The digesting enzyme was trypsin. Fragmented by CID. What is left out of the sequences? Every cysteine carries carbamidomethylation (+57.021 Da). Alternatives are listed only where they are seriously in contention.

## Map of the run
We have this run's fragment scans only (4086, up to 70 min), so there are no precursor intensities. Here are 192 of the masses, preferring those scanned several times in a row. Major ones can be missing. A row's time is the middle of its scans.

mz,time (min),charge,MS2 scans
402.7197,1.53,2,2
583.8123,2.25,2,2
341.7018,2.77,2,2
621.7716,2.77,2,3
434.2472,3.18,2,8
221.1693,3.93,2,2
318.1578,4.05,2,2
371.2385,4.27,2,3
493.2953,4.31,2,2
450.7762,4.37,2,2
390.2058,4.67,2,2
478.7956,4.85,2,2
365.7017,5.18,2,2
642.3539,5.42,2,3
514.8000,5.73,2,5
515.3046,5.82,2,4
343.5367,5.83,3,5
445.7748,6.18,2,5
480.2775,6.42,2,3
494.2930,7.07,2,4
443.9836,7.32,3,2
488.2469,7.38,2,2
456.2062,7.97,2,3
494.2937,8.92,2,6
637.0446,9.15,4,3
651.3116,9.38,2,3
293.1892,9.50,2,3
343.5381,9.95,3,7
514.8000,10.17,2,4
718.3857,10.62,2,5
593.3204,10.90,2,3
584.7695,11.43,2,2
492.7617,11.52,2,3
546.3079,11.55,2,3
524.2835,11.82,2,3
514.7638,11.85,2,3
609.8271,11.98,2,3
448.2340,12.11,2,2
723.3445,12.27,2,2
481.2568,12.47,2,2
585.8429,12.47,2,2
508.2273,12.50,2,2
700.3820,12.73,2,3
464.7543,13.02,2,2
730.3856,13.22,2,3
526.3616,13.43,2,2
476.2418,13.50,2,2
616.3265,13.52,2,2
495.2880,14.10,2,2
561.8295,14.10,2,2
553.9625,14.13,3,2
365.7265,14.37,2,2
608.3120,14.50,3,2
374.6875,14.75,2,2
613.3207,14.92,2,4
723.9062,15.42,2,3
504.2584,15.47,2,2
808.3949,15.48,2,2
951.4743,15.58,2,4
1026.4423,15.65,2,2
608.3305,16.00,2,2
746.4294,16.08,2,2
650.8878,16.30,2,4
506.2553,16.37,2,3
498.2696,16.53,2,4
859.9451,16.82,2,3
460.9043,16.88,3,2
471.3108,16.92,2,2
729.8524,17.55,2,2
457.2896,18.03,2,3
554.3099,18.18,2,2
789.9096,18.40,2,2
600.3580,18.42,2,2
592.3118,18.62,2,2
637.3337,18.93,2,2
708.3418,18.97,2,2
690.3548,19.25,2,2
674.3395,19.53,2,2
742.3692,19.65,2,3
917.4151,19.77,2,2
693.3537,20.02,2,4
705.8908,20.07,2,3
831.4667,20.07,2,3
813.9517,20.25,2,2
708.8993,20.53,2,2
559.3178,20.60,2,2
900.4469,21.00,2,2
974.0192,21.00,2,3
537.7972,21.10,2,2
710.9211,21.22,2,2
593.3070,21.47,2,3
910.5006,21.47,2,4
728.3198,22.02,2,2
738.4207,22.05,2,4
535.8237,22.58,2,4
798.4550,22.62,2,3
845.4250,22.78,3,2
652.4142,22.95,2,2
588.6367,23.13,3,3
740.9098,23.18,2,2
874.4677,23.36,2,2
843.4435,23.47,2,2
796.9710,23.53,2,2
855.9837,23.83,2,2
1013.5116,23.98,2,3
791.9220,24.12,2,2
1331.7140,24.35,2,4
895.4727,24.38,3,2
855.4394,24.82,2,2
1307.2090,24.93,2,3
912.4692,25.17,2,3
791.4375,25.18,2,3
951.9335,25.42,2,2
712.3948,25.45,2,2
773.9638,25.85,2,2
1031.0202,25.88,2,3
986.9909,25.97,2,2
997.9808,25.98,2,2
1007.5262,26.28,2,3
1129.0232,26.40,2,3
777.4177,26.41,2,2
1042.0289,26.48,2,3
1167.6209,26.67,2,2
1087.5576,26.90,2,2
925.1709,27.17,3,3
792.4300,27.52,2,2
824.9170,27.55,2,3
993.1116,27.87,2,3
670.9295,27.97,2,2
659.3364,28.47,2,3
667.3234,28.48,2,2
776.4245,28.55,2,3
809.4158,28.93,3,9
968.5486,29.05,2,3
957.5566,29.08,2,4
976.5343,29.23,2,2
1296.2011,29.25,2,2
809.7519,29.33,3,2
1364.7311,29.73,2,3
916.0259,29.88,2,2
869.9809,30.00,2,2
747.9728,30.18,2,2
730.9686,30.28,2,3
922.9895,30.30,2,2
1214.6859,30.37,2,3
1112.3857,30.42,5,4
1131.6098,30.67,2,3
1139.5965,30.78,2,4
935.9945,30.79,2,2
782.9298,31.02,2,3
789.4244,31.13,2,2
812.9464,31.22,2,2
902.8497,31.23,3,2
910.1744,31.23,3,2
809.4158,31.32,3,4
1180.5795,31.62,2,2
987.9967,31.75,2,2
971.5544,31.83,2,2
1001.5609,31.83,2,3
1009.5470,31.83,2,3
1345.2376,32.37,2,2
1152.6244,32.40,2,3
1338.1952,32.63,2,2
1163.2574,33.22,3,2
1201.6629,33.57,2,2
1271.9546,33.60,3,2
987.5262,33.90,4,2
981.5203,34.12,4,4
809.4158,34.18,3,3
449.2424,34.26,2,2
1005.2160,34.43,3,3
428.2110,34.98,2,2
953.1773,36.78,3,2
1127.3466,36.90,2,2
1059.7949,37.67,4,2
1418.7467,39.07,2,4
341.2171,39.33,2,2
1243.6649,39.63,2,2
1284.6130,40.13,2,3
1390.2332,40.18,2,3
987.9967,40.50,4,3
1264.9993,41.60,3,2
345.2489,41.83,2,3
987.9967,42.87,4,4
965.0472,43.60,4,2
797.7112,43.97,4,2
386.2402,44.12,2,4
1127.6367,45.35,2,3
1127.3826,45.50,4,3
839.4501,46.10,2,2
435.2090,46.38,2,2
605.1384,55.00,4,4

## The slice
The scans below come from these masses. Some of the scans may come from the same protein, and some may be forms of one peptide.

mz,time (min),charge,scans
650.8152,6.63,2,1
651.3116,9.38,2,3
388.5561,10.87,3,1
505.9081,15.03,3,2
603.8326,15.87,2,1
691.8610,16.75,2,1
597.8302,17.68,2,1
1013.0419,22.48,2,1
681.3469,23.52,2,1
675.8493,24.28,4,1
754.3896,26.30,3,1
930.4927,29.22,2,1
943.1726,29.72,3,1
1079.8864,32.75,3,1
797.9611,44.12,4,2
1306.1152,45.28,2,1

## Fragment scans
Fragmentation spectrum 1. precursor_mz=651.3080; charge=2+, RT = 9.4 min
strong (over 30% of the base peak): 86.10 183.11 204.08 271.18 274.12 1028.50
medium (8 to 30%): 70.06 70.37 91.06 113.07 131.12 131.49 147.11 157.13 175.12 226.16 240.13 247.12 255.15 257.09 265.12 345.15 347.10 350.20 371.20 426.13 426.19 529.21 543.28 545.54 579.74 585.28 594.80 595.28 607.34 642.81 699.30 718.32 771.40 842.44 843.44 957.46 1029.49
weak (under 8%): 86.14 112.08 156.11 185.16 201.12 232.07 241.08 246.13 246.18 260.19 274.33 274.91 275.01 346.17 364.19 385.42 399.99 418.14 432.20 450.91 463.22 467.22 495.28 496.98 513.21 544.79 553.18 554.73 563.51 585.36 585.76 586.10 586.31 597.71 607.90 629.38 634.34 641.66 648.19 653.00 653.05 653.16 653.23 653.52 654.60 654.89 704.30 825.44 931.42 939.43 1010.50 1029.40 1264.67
Likeliest peptide: LCADASVVN[Deamidated]SHK
Certainty: 40%
Runners-up: anything else (prob. 60%)
Annotation: 86.10 (immonium L/I); 246.13 (a2); 274.12 (b2); 347.10 (int CAD); 371.20 (y3); 418.14 (int CADA); 513.21 (b5-H2O); 585.76 (y11-H2O++); 699.30 (b7-H2O); 771.40 (y7); 842.44 (y8); 931.42 (b9); 957.46 (y9); 1028.50 (y10)

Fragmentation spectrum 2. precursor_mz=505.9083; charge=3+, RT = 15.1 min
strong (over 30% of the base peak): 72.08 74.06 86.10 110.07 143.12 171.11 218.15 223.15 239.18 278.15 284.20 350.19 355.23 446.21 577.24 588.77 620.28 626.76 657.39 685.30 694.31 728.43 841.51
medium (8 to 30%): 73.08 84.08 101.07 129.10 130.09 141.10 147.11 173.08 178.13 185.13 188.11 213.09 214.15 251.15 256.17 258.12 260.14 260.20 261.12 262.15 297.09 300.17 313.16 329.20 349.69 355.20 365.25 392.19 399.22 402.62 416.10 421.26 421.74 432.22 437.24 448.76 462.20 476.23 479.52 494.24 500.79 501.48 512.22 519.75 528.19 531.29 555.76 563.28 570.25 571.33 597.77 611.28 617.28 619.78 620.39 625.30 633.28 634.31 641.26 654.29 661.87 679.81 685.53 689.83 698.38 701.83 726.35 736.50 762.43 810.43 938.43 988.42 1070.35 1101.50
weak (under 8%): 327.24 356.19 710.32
Likeliest peptide: no reliable match

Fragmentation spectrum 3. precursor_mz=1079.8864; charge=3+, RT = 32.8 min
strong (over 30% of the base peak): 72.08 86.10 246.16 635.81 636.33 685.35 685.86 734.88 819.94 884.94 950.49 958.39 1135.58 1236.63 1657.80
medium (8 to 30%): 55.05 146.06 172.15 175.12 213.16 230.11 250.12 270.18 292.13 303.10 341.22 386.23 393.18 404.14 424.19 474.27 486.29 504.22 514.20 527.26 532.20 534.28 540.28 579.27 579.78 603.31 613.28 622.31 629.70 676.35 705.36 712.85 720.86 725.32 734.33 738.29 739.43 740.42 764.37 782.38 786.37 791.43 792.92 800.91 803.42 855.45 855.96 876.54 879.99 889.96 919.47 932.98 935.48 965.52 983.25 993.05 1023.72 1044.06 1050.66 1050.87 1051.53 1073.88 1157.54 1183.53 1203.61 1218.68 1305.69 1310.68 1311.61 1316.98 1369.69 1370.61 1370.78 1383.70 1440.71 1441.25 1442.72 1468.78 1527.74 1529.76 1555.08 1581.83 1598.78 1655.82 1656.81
Likeliest peptide: [Carbamyl]-METQPRPFQLVVLGASGFTGQFVTEEVAR
Certainty: 85%
Runners-up: anything else (prob. 15%)
Protein: Saccharopine dehydrogenase-like oxidoreductase (SCCPDH, F6VHF2)
Annotation: 72.08 (immonium V); 86.10 (immonium L/I); 175.12 (y1); 246.16 (y2); 270.18 (int VLG); 393.18 (int SGFT); 474.27 (y4); 579.78 (b9++); 603.31 (y5); 685.86 (b11++); 720.86 (y13++); 739.43 (int PRPFQL); 764.37 (y14++); 786.37 (b6); 803.42 (y7); 855.96 (b15++); 884.94 (y17++); 919.47 (b17-NH3++); 950.49 (y8); 1073.88 (precursor-H2O+++); 1135.58 (y10); 1236.63 (y11); 1383.70 (y12); 1440.71 (y13); 1527.74 (y14); 1598.78 (y15); 1655.82 (y16); 1656.81 (y16 13C)

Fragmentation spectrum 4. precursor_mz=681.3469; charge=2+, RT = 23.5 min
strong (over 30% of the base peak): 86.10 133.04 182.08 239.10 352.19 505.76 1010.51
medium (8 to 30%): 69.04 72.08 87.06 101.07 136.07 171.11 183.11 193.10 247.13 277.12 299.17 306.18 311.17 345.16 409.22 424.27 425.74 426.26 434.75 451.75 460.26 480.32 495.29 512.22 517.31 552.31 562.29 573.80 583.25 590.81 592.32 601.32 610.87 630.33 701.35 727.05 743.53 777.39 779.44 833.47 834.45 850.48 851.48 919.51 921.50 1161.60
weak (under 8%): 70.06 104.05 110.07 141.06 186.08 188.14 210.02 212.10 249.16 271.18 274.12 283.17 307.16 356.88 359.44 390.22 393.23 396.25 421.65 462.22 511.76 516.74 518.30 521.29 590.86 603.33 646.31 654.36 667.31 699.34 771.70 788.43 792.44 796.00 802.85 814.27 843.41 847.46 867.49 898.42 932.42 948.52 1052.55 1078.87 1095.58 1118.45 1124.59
Likeliest peptide: NPVLQQVACLGY
Certainty: 99%
Runners-up: none
Annotation: 70.06 (immonium P); 72.08 (immonium V); 86.10 (immonium L/I); 87.06 (a1); 133.04 (immonium C(cam)); 136.07 (immonium Y); 182.08 (y1); 212.10 (b2); 239.10 (y2); 283.17 (a3); 299.17 (int QVA); 311.17 (b3); 345.16 (int ACL); 352.19 (y3); 512.22 (y4); 552.31 (b5); 583.25 (y5); 779.44 (b7); 833.47 (b8-NH3); 850.48 (b8); 1010.51 (b9)

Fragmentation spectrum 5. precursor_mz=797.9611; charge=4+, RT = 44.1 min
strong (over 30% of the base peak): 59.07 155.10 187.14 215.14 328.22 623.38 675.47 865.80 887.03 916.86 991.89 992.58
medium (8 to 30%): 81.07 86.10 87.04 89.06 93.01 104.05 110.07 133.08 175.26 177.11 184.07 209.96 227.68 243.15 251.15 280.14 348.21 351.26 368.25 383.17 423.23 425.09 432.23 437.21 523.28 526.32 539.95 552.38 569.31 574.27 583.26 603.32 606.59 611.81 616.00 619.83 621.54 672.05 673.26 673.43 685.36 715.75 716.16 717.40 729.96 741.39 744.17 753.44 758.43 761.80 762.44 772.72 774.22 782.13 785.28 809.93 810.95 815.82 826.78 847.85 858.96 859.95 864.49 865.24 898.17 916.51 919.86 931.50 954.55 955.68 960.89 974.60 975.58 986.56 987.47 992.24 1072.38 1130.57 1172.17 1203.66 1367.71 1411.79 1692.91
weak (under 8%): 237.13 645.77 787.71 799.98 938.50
Likeliest peptide: TLLLGVLHVLDALLVHIEGHLQSLATQQR picked at isotope +1
Certainty: 30%
Runners-up: anything else (prob. 70%)
Protein: Transmembrane protein 89 (A0A9L0SYS4), if the peptide is right
Annotation: 86.10 (immonium L/I); 110.07 (immonium H); 187.14 (a2); 215.14 (b2); 328.22 (b3); 539.95 (y14+++); 603.32 (y5); 619.83 (y11++); 623.38 (b12++); 672.05 (y18+++); 744.17 (y27++++); 826.78 (y22+++); 858.96 (y15++); 864.49 (y23+++); 916.51 (y25+++); 919.86 (b26+++); 931.50 (y8); 975.58 (b18++); 991.89 (y27+++); 1367.71 (y12)

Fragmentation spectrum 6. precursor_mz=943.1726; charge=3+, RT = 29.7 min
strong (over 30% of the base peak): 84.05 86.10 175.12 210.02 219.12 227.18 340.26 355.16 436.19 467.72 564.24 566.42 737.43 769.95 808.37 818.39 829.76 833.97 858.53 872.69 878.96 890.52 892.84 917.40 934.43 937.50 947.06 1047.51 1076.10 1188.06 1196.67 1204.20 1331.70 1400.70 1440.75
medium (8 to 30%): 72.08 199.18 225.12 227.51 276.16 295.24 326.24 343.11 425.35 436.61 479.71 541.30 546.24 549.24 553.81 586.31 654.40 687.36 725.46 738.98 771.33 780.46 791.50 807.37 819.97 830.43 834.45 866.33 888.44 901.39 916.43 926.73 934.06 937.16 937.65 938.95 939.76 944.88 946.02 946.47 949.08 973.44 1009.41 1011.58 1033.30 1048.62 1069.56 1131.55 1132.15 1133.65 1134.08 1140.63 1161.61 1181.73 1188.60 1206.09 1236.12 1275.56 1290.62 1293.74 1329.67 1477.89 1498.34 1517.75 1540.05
Likeliest peptide: LLLLLQ[Deamidated]DKDKEVEELLQEIQCEK
Certainty: 55%
Runners-up: LLLLLQDKDKEVEELLQEIQCEK picked at isotope +1 (prob. 10%); anything else (prob. 35%)
The 1 Da shift has two readings: isotope or deamidation.
Protein: Outer dense fiber protein 2 (ODF2, A0A3Q2H439), if the peptide is right
Annotation (best match): 72.08 (immonium V); 84.05 (immonium E-H2O); 86.10 (immonium L/I); 199.18 (a2); 227.18 (b2); 276.16 (y2); 340.26 (b3); 436.19 (y3); 467.72 (y7++); 546.24 (y4-H2O); 564.24 (y4); 566.42 (b5); 769.95 (b13++); 834.45 (b14++); 878.96 (y14-H2O++); 916.43 (y7-H2O); 917.40 (y7-NH3); 934.43 (y7); 937.16 (precursor-H2O+++); 937.50 (precursor-NH3+++); 1011.58 (b17++); 1047.51 (y8); 1076.10 (b18++); 1131.55 (y18++); 1181.73 (b10); 1196.67 (b20++); 1236.12 (y20-NH3++); 1293.74 (b11-NH3); 1400.70 (y11-H2O); 1517.75 (y12)

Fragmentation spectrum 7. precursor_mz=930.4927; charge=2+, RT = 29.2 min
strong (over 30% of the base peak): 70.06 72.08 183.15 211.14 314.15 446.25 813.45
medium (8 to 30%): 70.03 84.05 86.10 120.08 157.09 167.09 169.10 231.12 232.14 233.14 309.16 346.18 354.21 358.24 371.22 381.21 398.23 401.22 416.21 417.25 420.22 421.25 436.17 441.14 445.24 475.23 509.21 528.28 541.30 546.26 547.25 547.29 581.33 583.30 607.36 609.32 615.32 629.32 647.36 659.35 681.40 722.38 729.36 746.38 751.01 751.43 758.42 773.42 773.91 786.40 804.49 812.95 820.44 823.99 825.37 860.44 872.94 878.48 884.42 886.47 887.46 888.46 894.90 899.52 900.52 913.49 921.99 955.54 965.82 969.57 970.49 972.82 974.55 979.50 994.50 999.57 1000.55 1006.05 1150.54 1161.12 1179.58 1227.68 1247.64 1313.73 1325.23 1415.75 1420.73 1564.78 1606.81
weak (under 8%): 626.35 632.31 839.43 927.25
Likeliest peptide: FSPLTSNLIN[Deamidated]LLAENGR
Certainty: 50%
Runners-up: anything else (prob. 50%)
Protein: ATP synthase peripheral stalk subunit OSCP, mitochondrial (ATP5PO, A0A9L0SXV8), if the peptide is right
Annotation: 70.06 (immonium P); 84.05 (immonium E-H2O); 86.10 (immonium L/I); 120.08 (immonium F); 232.14 (y2); 314.15 (b3-H2O); 346.18 (y3); 416.21 (int LTSN); 417.25 (a4); 445.24 (b4); 475.23 (y4); 528.28 (b5-H2O); 546.26 (y5); 615.32 (b6-H2O); 626.35 (int PLTSNL); 659.35 (y6); 729.36 (b7-H2O); 813.45 (y15++); 860.44 (b8); 887.46 (y8); 921.99 (precursor-NH3++); 955.54 (b9-H2O); 1000.55 (y9); 1227.68 (y11); 1415.75 (y13)

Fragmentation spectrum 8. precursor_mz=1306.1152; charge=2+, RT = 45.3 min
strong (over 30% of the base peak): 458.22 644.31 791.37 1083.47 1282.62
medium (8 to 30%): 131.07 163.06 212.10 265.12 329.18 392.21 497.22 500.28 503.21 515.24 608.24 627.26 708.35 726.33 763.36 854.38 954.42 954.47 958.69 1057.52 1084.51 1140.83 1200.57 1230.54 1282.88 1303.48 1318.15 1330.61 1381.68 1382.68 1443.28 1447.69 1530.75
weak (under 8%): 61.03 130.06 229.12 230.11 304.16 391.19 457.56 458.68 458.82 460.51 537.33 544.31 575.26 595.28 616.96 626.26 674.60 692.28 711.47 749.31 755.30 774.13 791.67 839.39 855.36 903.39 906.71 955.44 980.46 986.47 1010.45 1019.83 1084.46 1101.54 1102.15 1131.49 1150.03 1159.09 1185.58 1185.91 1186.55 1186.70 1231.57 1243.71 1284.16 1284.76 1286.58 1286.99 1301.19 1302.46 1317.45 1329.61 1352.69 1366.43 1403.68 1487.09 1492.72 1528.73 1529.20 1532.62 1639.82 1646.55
Likeliest peptide: [Carbamyl]-SVVEWFYEFVPGAAFMLGFSER
Certainty: 90%
Runners-up: none
Annotation: 212.10 (b2-H2O); 230.11 (b2); 304.16 (y2); 329.18 (b3); 391.19 (y3); 458.22 (b4); 497.22 (int WFY); 575.26 (int PGAAFM); 595.28 (y5); 644.31 (b5); 791.37 (b6); 839.39 (y7); 954.42 (b7); 986.47 (y8); 1057.52 (y9); 1083.47 (b8); 1185.58 (y11); 1230.54 (b9); 1282.62 (y12); 1329.61 (b10); 1381.68 (y13); 1382.68 (y13 13C); 1528.73 (y14); 1639.82 (y15-H2O)

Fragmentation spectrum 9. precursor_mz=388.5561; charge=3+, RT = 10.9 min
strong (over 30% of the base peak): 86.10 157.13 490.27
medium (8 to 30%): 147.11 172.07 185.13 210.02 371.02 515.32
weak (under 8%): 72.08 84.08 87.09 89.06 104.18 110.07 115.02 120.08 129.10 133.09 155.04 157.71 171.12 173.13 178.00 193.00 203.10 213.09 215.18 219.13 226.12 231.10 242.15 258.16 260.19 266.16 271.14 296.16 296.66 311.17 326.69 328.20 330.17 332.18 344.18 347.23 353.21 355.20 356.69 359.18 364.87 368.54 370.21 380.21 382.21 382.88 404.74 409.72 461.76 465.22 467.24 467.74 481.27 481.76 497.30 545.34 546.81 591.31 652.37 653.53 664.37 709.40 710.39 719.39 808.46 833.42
Likeliest peptide: ALGNVGHPASIK
Certainty: 99%
Runners-up: none
Annotation: 72.08 (immonium V); 84.08 (immonium K-NH3); 86.10 (immonium L/I); 110.07 (immonium H); 147.11 (y1); 157.13 (a2); 172.07 (int GN); 185.13 (b2); 242.15 (b3); 258.16 (y5++); 260.19 (y2); 271.14 (int GNV); 326.69 (y6++); 347.23 (y3); 355.20 (y7++); 364.87 (y11+++); 382.88 (precursor-NH3+++); 404.74 (y8++); 461.76 (y9++); 481.27 (y10-H2O++); 481.76 (y10-NH3++); 490.27 (y10++); 497.30 (y5-H2O); 515.32 (y5); 546.81 (y11++); 652.37 (y6); 709.40 (y7); 808.46 (y8)

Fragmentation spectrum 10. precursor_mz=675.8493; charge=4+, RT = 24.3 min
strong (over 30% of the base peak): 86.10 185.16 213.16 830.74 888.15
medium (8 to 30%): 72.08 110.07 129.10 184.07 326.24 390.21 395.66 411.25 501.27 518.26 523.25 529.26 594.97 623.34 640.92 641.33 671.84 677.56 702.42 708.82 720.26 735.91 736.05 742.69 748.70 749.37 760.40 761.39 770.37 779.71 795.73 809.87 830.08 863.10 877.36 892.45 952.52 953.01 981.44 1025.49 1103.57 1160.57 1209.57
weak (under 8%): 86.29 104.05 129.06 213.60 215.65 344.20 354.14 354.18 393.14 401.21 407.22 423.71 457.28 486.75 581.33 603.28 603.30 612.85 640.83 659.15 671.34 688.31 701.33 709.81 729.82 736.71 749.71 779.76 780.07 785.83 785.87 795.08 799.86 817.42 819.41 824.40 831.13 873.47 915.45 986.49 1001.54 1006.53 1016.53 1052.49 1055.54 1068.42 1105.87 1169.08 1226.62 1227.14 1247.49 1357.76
Likeliest peptide: IVLMPVHTDADIDKIQLEIQAGSR plus a calcium ion in place of two protons (+37.947 Da), site not determined
Certainty: 90%
Runners-up: none
Annotation: 72.08 (immonium V); 86.10 (immonium L/I); 104.05 (immonium M); 110.07 (immonium H); 185.16 (a2); 213.16 (b2); 326.24 (b3); 344.20 (int VLM); 354.14 (int HTD); 390.21 (y4); 457.28 (b4); 501.27 (y9++); 518.26 (y5); 612.85 (y11-H2O++); 671.34 (precursor-H2O++++); 729.82 (b13++); 735.91 (y13++); 748.70 (y20+++); 760.40 (y7); 830.08 (y22+++); 863.10 (y23+++); 873.47 (y8); 1001.54 (y9); 1006.53 (b9); 1357.76 (y12)

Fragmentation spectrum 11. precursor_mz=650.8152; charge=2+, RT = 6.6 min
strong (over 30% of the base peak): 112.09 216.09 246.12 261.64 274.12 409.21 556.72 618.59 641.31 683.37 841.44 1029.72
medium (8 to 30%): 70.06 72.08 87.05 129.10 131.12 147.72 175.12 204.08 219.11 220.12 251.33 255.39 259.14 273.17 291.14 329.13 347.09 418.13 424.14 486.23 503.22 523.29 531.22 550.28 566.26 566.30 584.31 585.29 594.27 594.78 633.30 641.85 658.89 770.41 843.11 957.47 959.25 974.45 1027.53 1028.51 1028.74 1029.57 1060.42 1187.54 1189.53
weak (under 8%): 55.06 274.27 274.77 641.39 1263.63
Likeliest peptide: LCADASVVNSHK
Certainty: 95%
Runners-up: none
Annotation: 72.08 (immonium V); 87.05 (immonium N); 129.10 (y1-H2O); 246.12 (a2); 274.12 (b2); 503.22 (a5); 531.22 (b5); 566.30 (y5-H2O); 584.31 (y5); 594.27 (y11++); 594.78 (y11++ 13C); 683.37 (y6); 770.41 (y7); 841.44 (y8); 1027.53 (y10); 1187.54 (y11)

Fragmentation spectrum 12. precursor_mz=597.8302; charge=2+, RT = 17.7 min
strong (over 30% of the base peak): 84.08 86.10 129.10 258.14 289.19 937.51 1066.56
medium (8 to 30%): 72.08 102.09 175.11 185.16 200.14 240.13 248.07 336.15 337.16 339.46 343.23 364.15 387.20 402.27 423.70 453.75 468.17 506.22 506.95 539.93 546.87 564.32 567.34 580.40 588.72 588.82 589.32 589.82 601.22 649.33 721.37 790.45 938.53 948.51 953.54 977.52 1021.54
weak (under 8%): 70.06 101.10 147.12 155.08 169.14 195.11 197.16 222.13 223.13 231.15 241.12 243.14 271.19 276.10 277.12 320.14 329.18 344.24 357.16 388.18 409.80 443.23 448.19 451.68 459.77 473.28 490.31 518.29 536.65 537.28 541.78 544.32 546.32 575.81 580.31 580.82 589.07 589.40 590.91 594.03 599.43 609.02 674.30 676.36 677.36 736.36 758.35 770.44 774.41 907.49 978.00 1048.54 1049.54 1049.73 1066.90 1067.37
Likeliest peptide: KEFLMSGLAAK
Certainty: 99%
Runners-up: none
Annotation: 84.08 (immonium K-NH3); 86.10 (immonium L/I); 129.10 (y1-H2O); 147.12 (y1); 200.14 (y2-H2O); 240.13 (b2-H2O); 241.12 (b2-NH3); 258.14 (b2); 276.10 (int MSG); 289.19 (y3); 387.20 (b3-H2O); 388.18 (b3-NH3); 402.27 (y4); 518.29 (b4); 546.32 (y6); 588.82 (precursor-H2O++); 589.32 (precursor-NH3++); 649.33 (b5); 677.36 (y7); 736.36 (b6); 790.45 (y8); 937.51 (y9); 977.52 (b9); 1048.54 (b10); 1049.54 (y10-NH3); 1066.56 (y10)

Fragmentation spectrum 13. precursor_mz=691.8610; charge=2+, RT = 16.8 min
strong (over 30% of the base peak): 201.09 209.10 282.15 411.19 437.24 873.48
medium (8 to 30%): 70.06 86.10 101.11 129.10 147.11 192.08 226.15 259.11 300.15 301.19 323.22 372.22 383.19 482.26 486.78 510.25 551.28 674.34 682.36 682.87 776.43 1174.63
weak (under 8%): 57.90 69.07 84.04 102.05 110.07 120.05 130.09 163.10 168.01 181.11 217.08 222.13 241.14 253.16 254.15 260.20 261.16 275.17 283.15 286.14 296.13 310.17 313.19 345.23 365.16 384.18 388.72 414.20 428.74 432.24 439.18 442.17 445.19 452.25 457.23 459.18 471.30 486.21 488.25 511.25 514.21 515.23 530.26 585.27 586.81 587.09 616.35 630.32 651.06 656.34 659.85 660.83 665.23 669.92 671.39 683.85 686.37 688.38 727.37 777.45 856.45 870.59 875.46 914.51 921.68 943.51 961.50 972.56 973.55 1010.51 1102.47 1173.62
Likeliest peptide: AHSSMVGINLPQK picked at isotope +1
Certainty: 75%
Runners-up: AHSSMVGIN[Deamidated]LPQK (prob. 10%); anything else (prob. 15%)
The 1 Da shift has two readings: isotope or deamidation.
Protein: Phosphoglycerate kinase 2 (PGK2, Q8MIF7)
Annotation (best match): 70.06 (immonium P); 84.04 (immonium Q-NH3); 86.10 (immonium L/I); 101.11 (immonium K); 110.07 (immonium H); 129.10 (y1-H2O); 130.09 (y1-NH3); 147.11 (y1); 181.11 (a2); 209.10 (b2); 275.17 (y2); 296.13 (b3); 365.16 (b4-H2O); 372.22 (y3); 383.19 (b8-H2O++); 486.21 (a5); 514.21 (b5); 682.36 (precursor-H2O++); 682.87 (precursor-NH3++); 1010.51 (b10); 1173.62 (y11); 1174.63 (y11 13C)

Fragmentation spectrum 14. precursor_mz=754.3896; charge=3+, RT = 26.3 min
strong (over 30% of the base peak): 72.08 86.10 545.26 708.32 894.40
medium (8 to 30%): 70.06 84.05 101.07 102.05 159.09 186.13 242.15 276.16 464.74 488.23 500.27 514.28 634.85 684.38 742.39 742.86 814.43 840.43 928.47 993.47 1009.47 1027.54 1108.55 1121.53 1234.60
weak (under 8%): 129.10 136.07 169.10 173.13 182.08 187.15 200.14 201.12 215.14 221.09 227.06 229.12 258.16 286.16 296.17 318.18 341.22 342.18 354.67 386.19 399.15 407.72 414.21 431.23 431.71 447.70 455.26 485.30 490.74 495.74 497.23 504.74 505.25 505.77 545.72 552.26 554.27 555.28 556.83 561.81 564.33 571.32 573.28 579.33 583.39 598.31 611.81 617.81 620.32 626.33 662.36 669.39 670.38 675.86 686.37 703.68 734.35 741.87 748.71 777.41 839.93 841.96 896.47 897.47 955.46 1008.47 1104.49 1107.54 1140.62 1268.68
Likeliest peptide: LDKDTLQNVLQVWYGPDEK
Certainty: 99%
Runners-up: none
Annotation: 70.06 (immonium P); 72.08 (immonium V); 84.05 (immonium E-H2O); 86.10 (immonium L/I); 101.07 (immonium Q); 102.05 (immonium E); 129.10 (y1-H2O); 136.07 (immonium Y); 159.09 (immonium W); 201.12 (a2); 215.14 (int TL); 221.09 (int YG); 229.12 (b2); 242.15 (int LQ); 258.16 (int VW-CO); 276.16 (y2); 286.16 (int VW); 341.22 (int VLQ); 342.18 (int QNV); 354.67 (y6++); 399.15 (int GPDE); 407.72 (b7++); 414.21 (int QVW); 447.70 (y7++); 455.26 (int LQNV); 464.74 (b8++); 488.23 (y4); 497.23 (y8++); 505.77 (b9-NH3++); 514.28 (b9++); 545.26 (y5); 552.26 (y9-H2O++); 555.28 (b5-H2O); 561.81 (b10-H2O++); 573.28 (b5); 617.81 (y10++); 626.33 (b11-NH3++); 634.85 (b11++); 675.86 (b12-NH3++); 684.38 (b12++); 686.37 (b6); 708.32 (y6); 748.71 (precursor-NH3+++); 777.41 (b13++); 814.43 (b7); 894.40 (y7); 928.47 (b8); 993.47 (y8); 1027.54 (b9); 1104.49 (y9-NH3); 1121.53 (y9); 1140.62 (b10); 1234.60 (y10); 1268.68 (b11)

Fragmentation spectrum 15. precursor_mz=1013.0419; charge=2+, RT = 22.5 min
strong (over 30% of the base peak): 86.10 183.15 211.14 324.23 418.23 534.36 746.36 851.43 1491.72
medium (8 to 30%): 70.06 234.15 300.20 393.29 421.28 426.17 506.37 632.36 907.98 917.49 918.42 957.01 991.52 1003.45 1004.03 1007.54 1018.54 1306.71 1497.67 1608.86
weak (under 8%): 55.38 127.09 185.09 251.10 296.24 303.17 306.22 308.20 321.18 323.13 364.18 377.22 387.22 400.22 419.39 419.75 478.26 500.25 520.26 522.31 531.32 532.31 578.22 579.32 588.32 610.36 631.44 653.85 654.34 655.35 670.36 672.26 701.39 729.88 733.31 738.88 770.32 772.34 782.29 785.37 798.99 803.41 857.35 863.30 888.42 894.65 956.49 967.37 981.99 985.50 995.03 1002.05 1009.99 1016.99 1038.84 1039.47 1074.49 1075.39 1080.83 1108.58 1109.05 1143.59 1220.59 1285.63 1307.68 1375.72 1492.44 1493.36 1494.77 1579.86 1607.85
Likeliest peptide: LPLPLPSSSDTPTSTLPSSK
Certainty: 99%
Runners-up: none
Annotation: 70.06 (immonium P); 86.10 (immonium L/I); 183.15 (a2); 185.09 (int PS); 211.14 (b2); 234.15 (y2); 303.17 (y3-H2O); 306.22 (b3-H2O); 308.20 (int PLP); 321.18 (y3); 324.23 (b3); 393.29 (a4); 400.22 (y4-H2O); 418.23 (y4); 421.28 (b4); 506.37 (a5); 531.32 (y5); 534.36 (b5); 632.36 (y6); 701.39 (y7-H2O); 746.36 (y15++); 803.41 (y8-NH3); 851.43 (y17++); 907.98 (y18++); 917.49 (y9); 956.49 (y19++); 1004.03 (precursor-H2O++); 1007.54 (b10); 1018.54 (y10); 1108.58 (b11); 1220.59 (y12); 1306.71 (b13); 1375.72 (b14-H2O); 1491.72 (y15); 1494.77 (b15); 1579.86 (a16); 1607.85 (b16); 1608.86 (b16 13C)

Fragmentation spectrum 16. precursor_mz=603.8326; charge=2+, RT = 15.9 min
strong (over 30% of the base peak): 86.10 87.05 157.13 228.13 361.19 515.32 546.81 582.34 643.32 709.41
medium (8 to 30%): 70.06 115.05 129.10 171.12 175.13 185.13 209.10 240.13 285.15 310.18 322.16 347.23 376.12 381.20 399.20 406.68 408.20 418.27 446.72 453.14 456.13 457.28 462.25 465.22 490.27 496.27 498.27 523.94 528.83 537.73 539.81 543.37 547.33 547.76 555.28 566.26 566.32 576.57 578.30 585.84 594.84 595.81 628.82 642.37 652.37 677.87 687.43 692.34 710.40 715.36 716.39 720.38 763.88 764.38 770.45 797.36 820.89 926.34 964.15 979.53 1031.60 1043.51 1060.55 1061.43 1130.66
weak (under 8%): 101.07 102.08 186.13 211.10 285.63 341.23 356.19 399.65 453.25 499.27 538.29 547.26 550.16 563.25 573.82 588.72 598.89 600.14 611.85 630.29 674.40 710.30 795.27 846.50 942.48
Compared with scan 9, the neutral mass is about 43.00 Da heavier. Recurring here: scan 9's y3, y5, y6, y7, y10++ and y11++. Moved by the same mass: that scan's b2 to 228.13, b3 to 285.15.
Likeliest peptide: [Carbamyl]-ALGNVGHPASIK
Certainty: 80%
Runners-up: anything else (prob. 20%)
Annotation: 70.06 (immonium P); 86.10 (immonium L/I); 87.05 (a1); 115.05 (b1); 129.10 (y1-H2O); 228.13 (b2); 285.15 (b3); 347.23 (y3); 399.20 (b4); 408.20 (int NVGH); 418.27 (y4); 453.25 (y9-NH3++); 490.27 (y10++); 498.27 (b5); 515.32 (y5); 538.29 (y11-NH3++); 546.81 (y11++); 555.28 (b6); 652.37 (y6); 692.34 (b7); 709.41 (y7); 979.53 (y10); 1043.51 (b11-NH3); 1060.55 (b11)

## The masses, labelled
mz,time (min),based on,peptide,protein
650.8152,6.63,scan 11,LCADASVVNSHK,-
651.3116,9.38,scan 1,LCADASVVN[Deamidated]SHK (only a guess),-
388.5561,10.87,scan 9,ALGNVGHPASIK,-
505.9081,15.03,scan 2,no label,-
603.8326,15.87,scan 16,[Carbamyl]-ALGNVGHPASIK (uncertain),-
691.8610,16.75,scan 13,AHSSMVGINLPQK picked at isotope +1 (uncertain),PGK2
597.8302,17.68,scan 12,KEFLMSGLAAK,-
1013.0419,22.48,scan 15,LPLPLPSSSDTPTSTLPSSK,-
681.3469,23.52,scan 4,NPVLQQVACLGY,-
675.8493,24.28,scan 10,"IVLMPVHTDADIDKIQLEIQAGSR plus a calcium ion in place of two protons (+37.947 Da), site not determined",-
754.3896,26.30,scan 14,LDKDTLQNVLQVWYGPDEK,-
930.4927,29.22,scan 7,FSPLTSNLIN[Deamidated]LLAENGR (uncertain),"ATP5PO, if the peptide is right"
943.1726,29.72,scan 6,LLLLLQ[Deamidated]DKDKEVEELLQEIQCEK (uncertain),"ODF2, if the peptide is right"
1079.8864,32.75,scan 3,[Carbamyl]-METQPRPFQLVVLGASGFTGQFVTEEVAR,SCCPDH
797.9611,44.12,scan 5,TLLLGVLHVLDALLVHIEGHLQSLATQQR picked at isotope +1 (only a guess),"Transmembrane protein 89 (A0A9L0SYS4), if the peptide is right"
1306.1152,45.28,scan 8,[Carbamyl]-SVVEWFYEFVPGAAFMLGFSER,-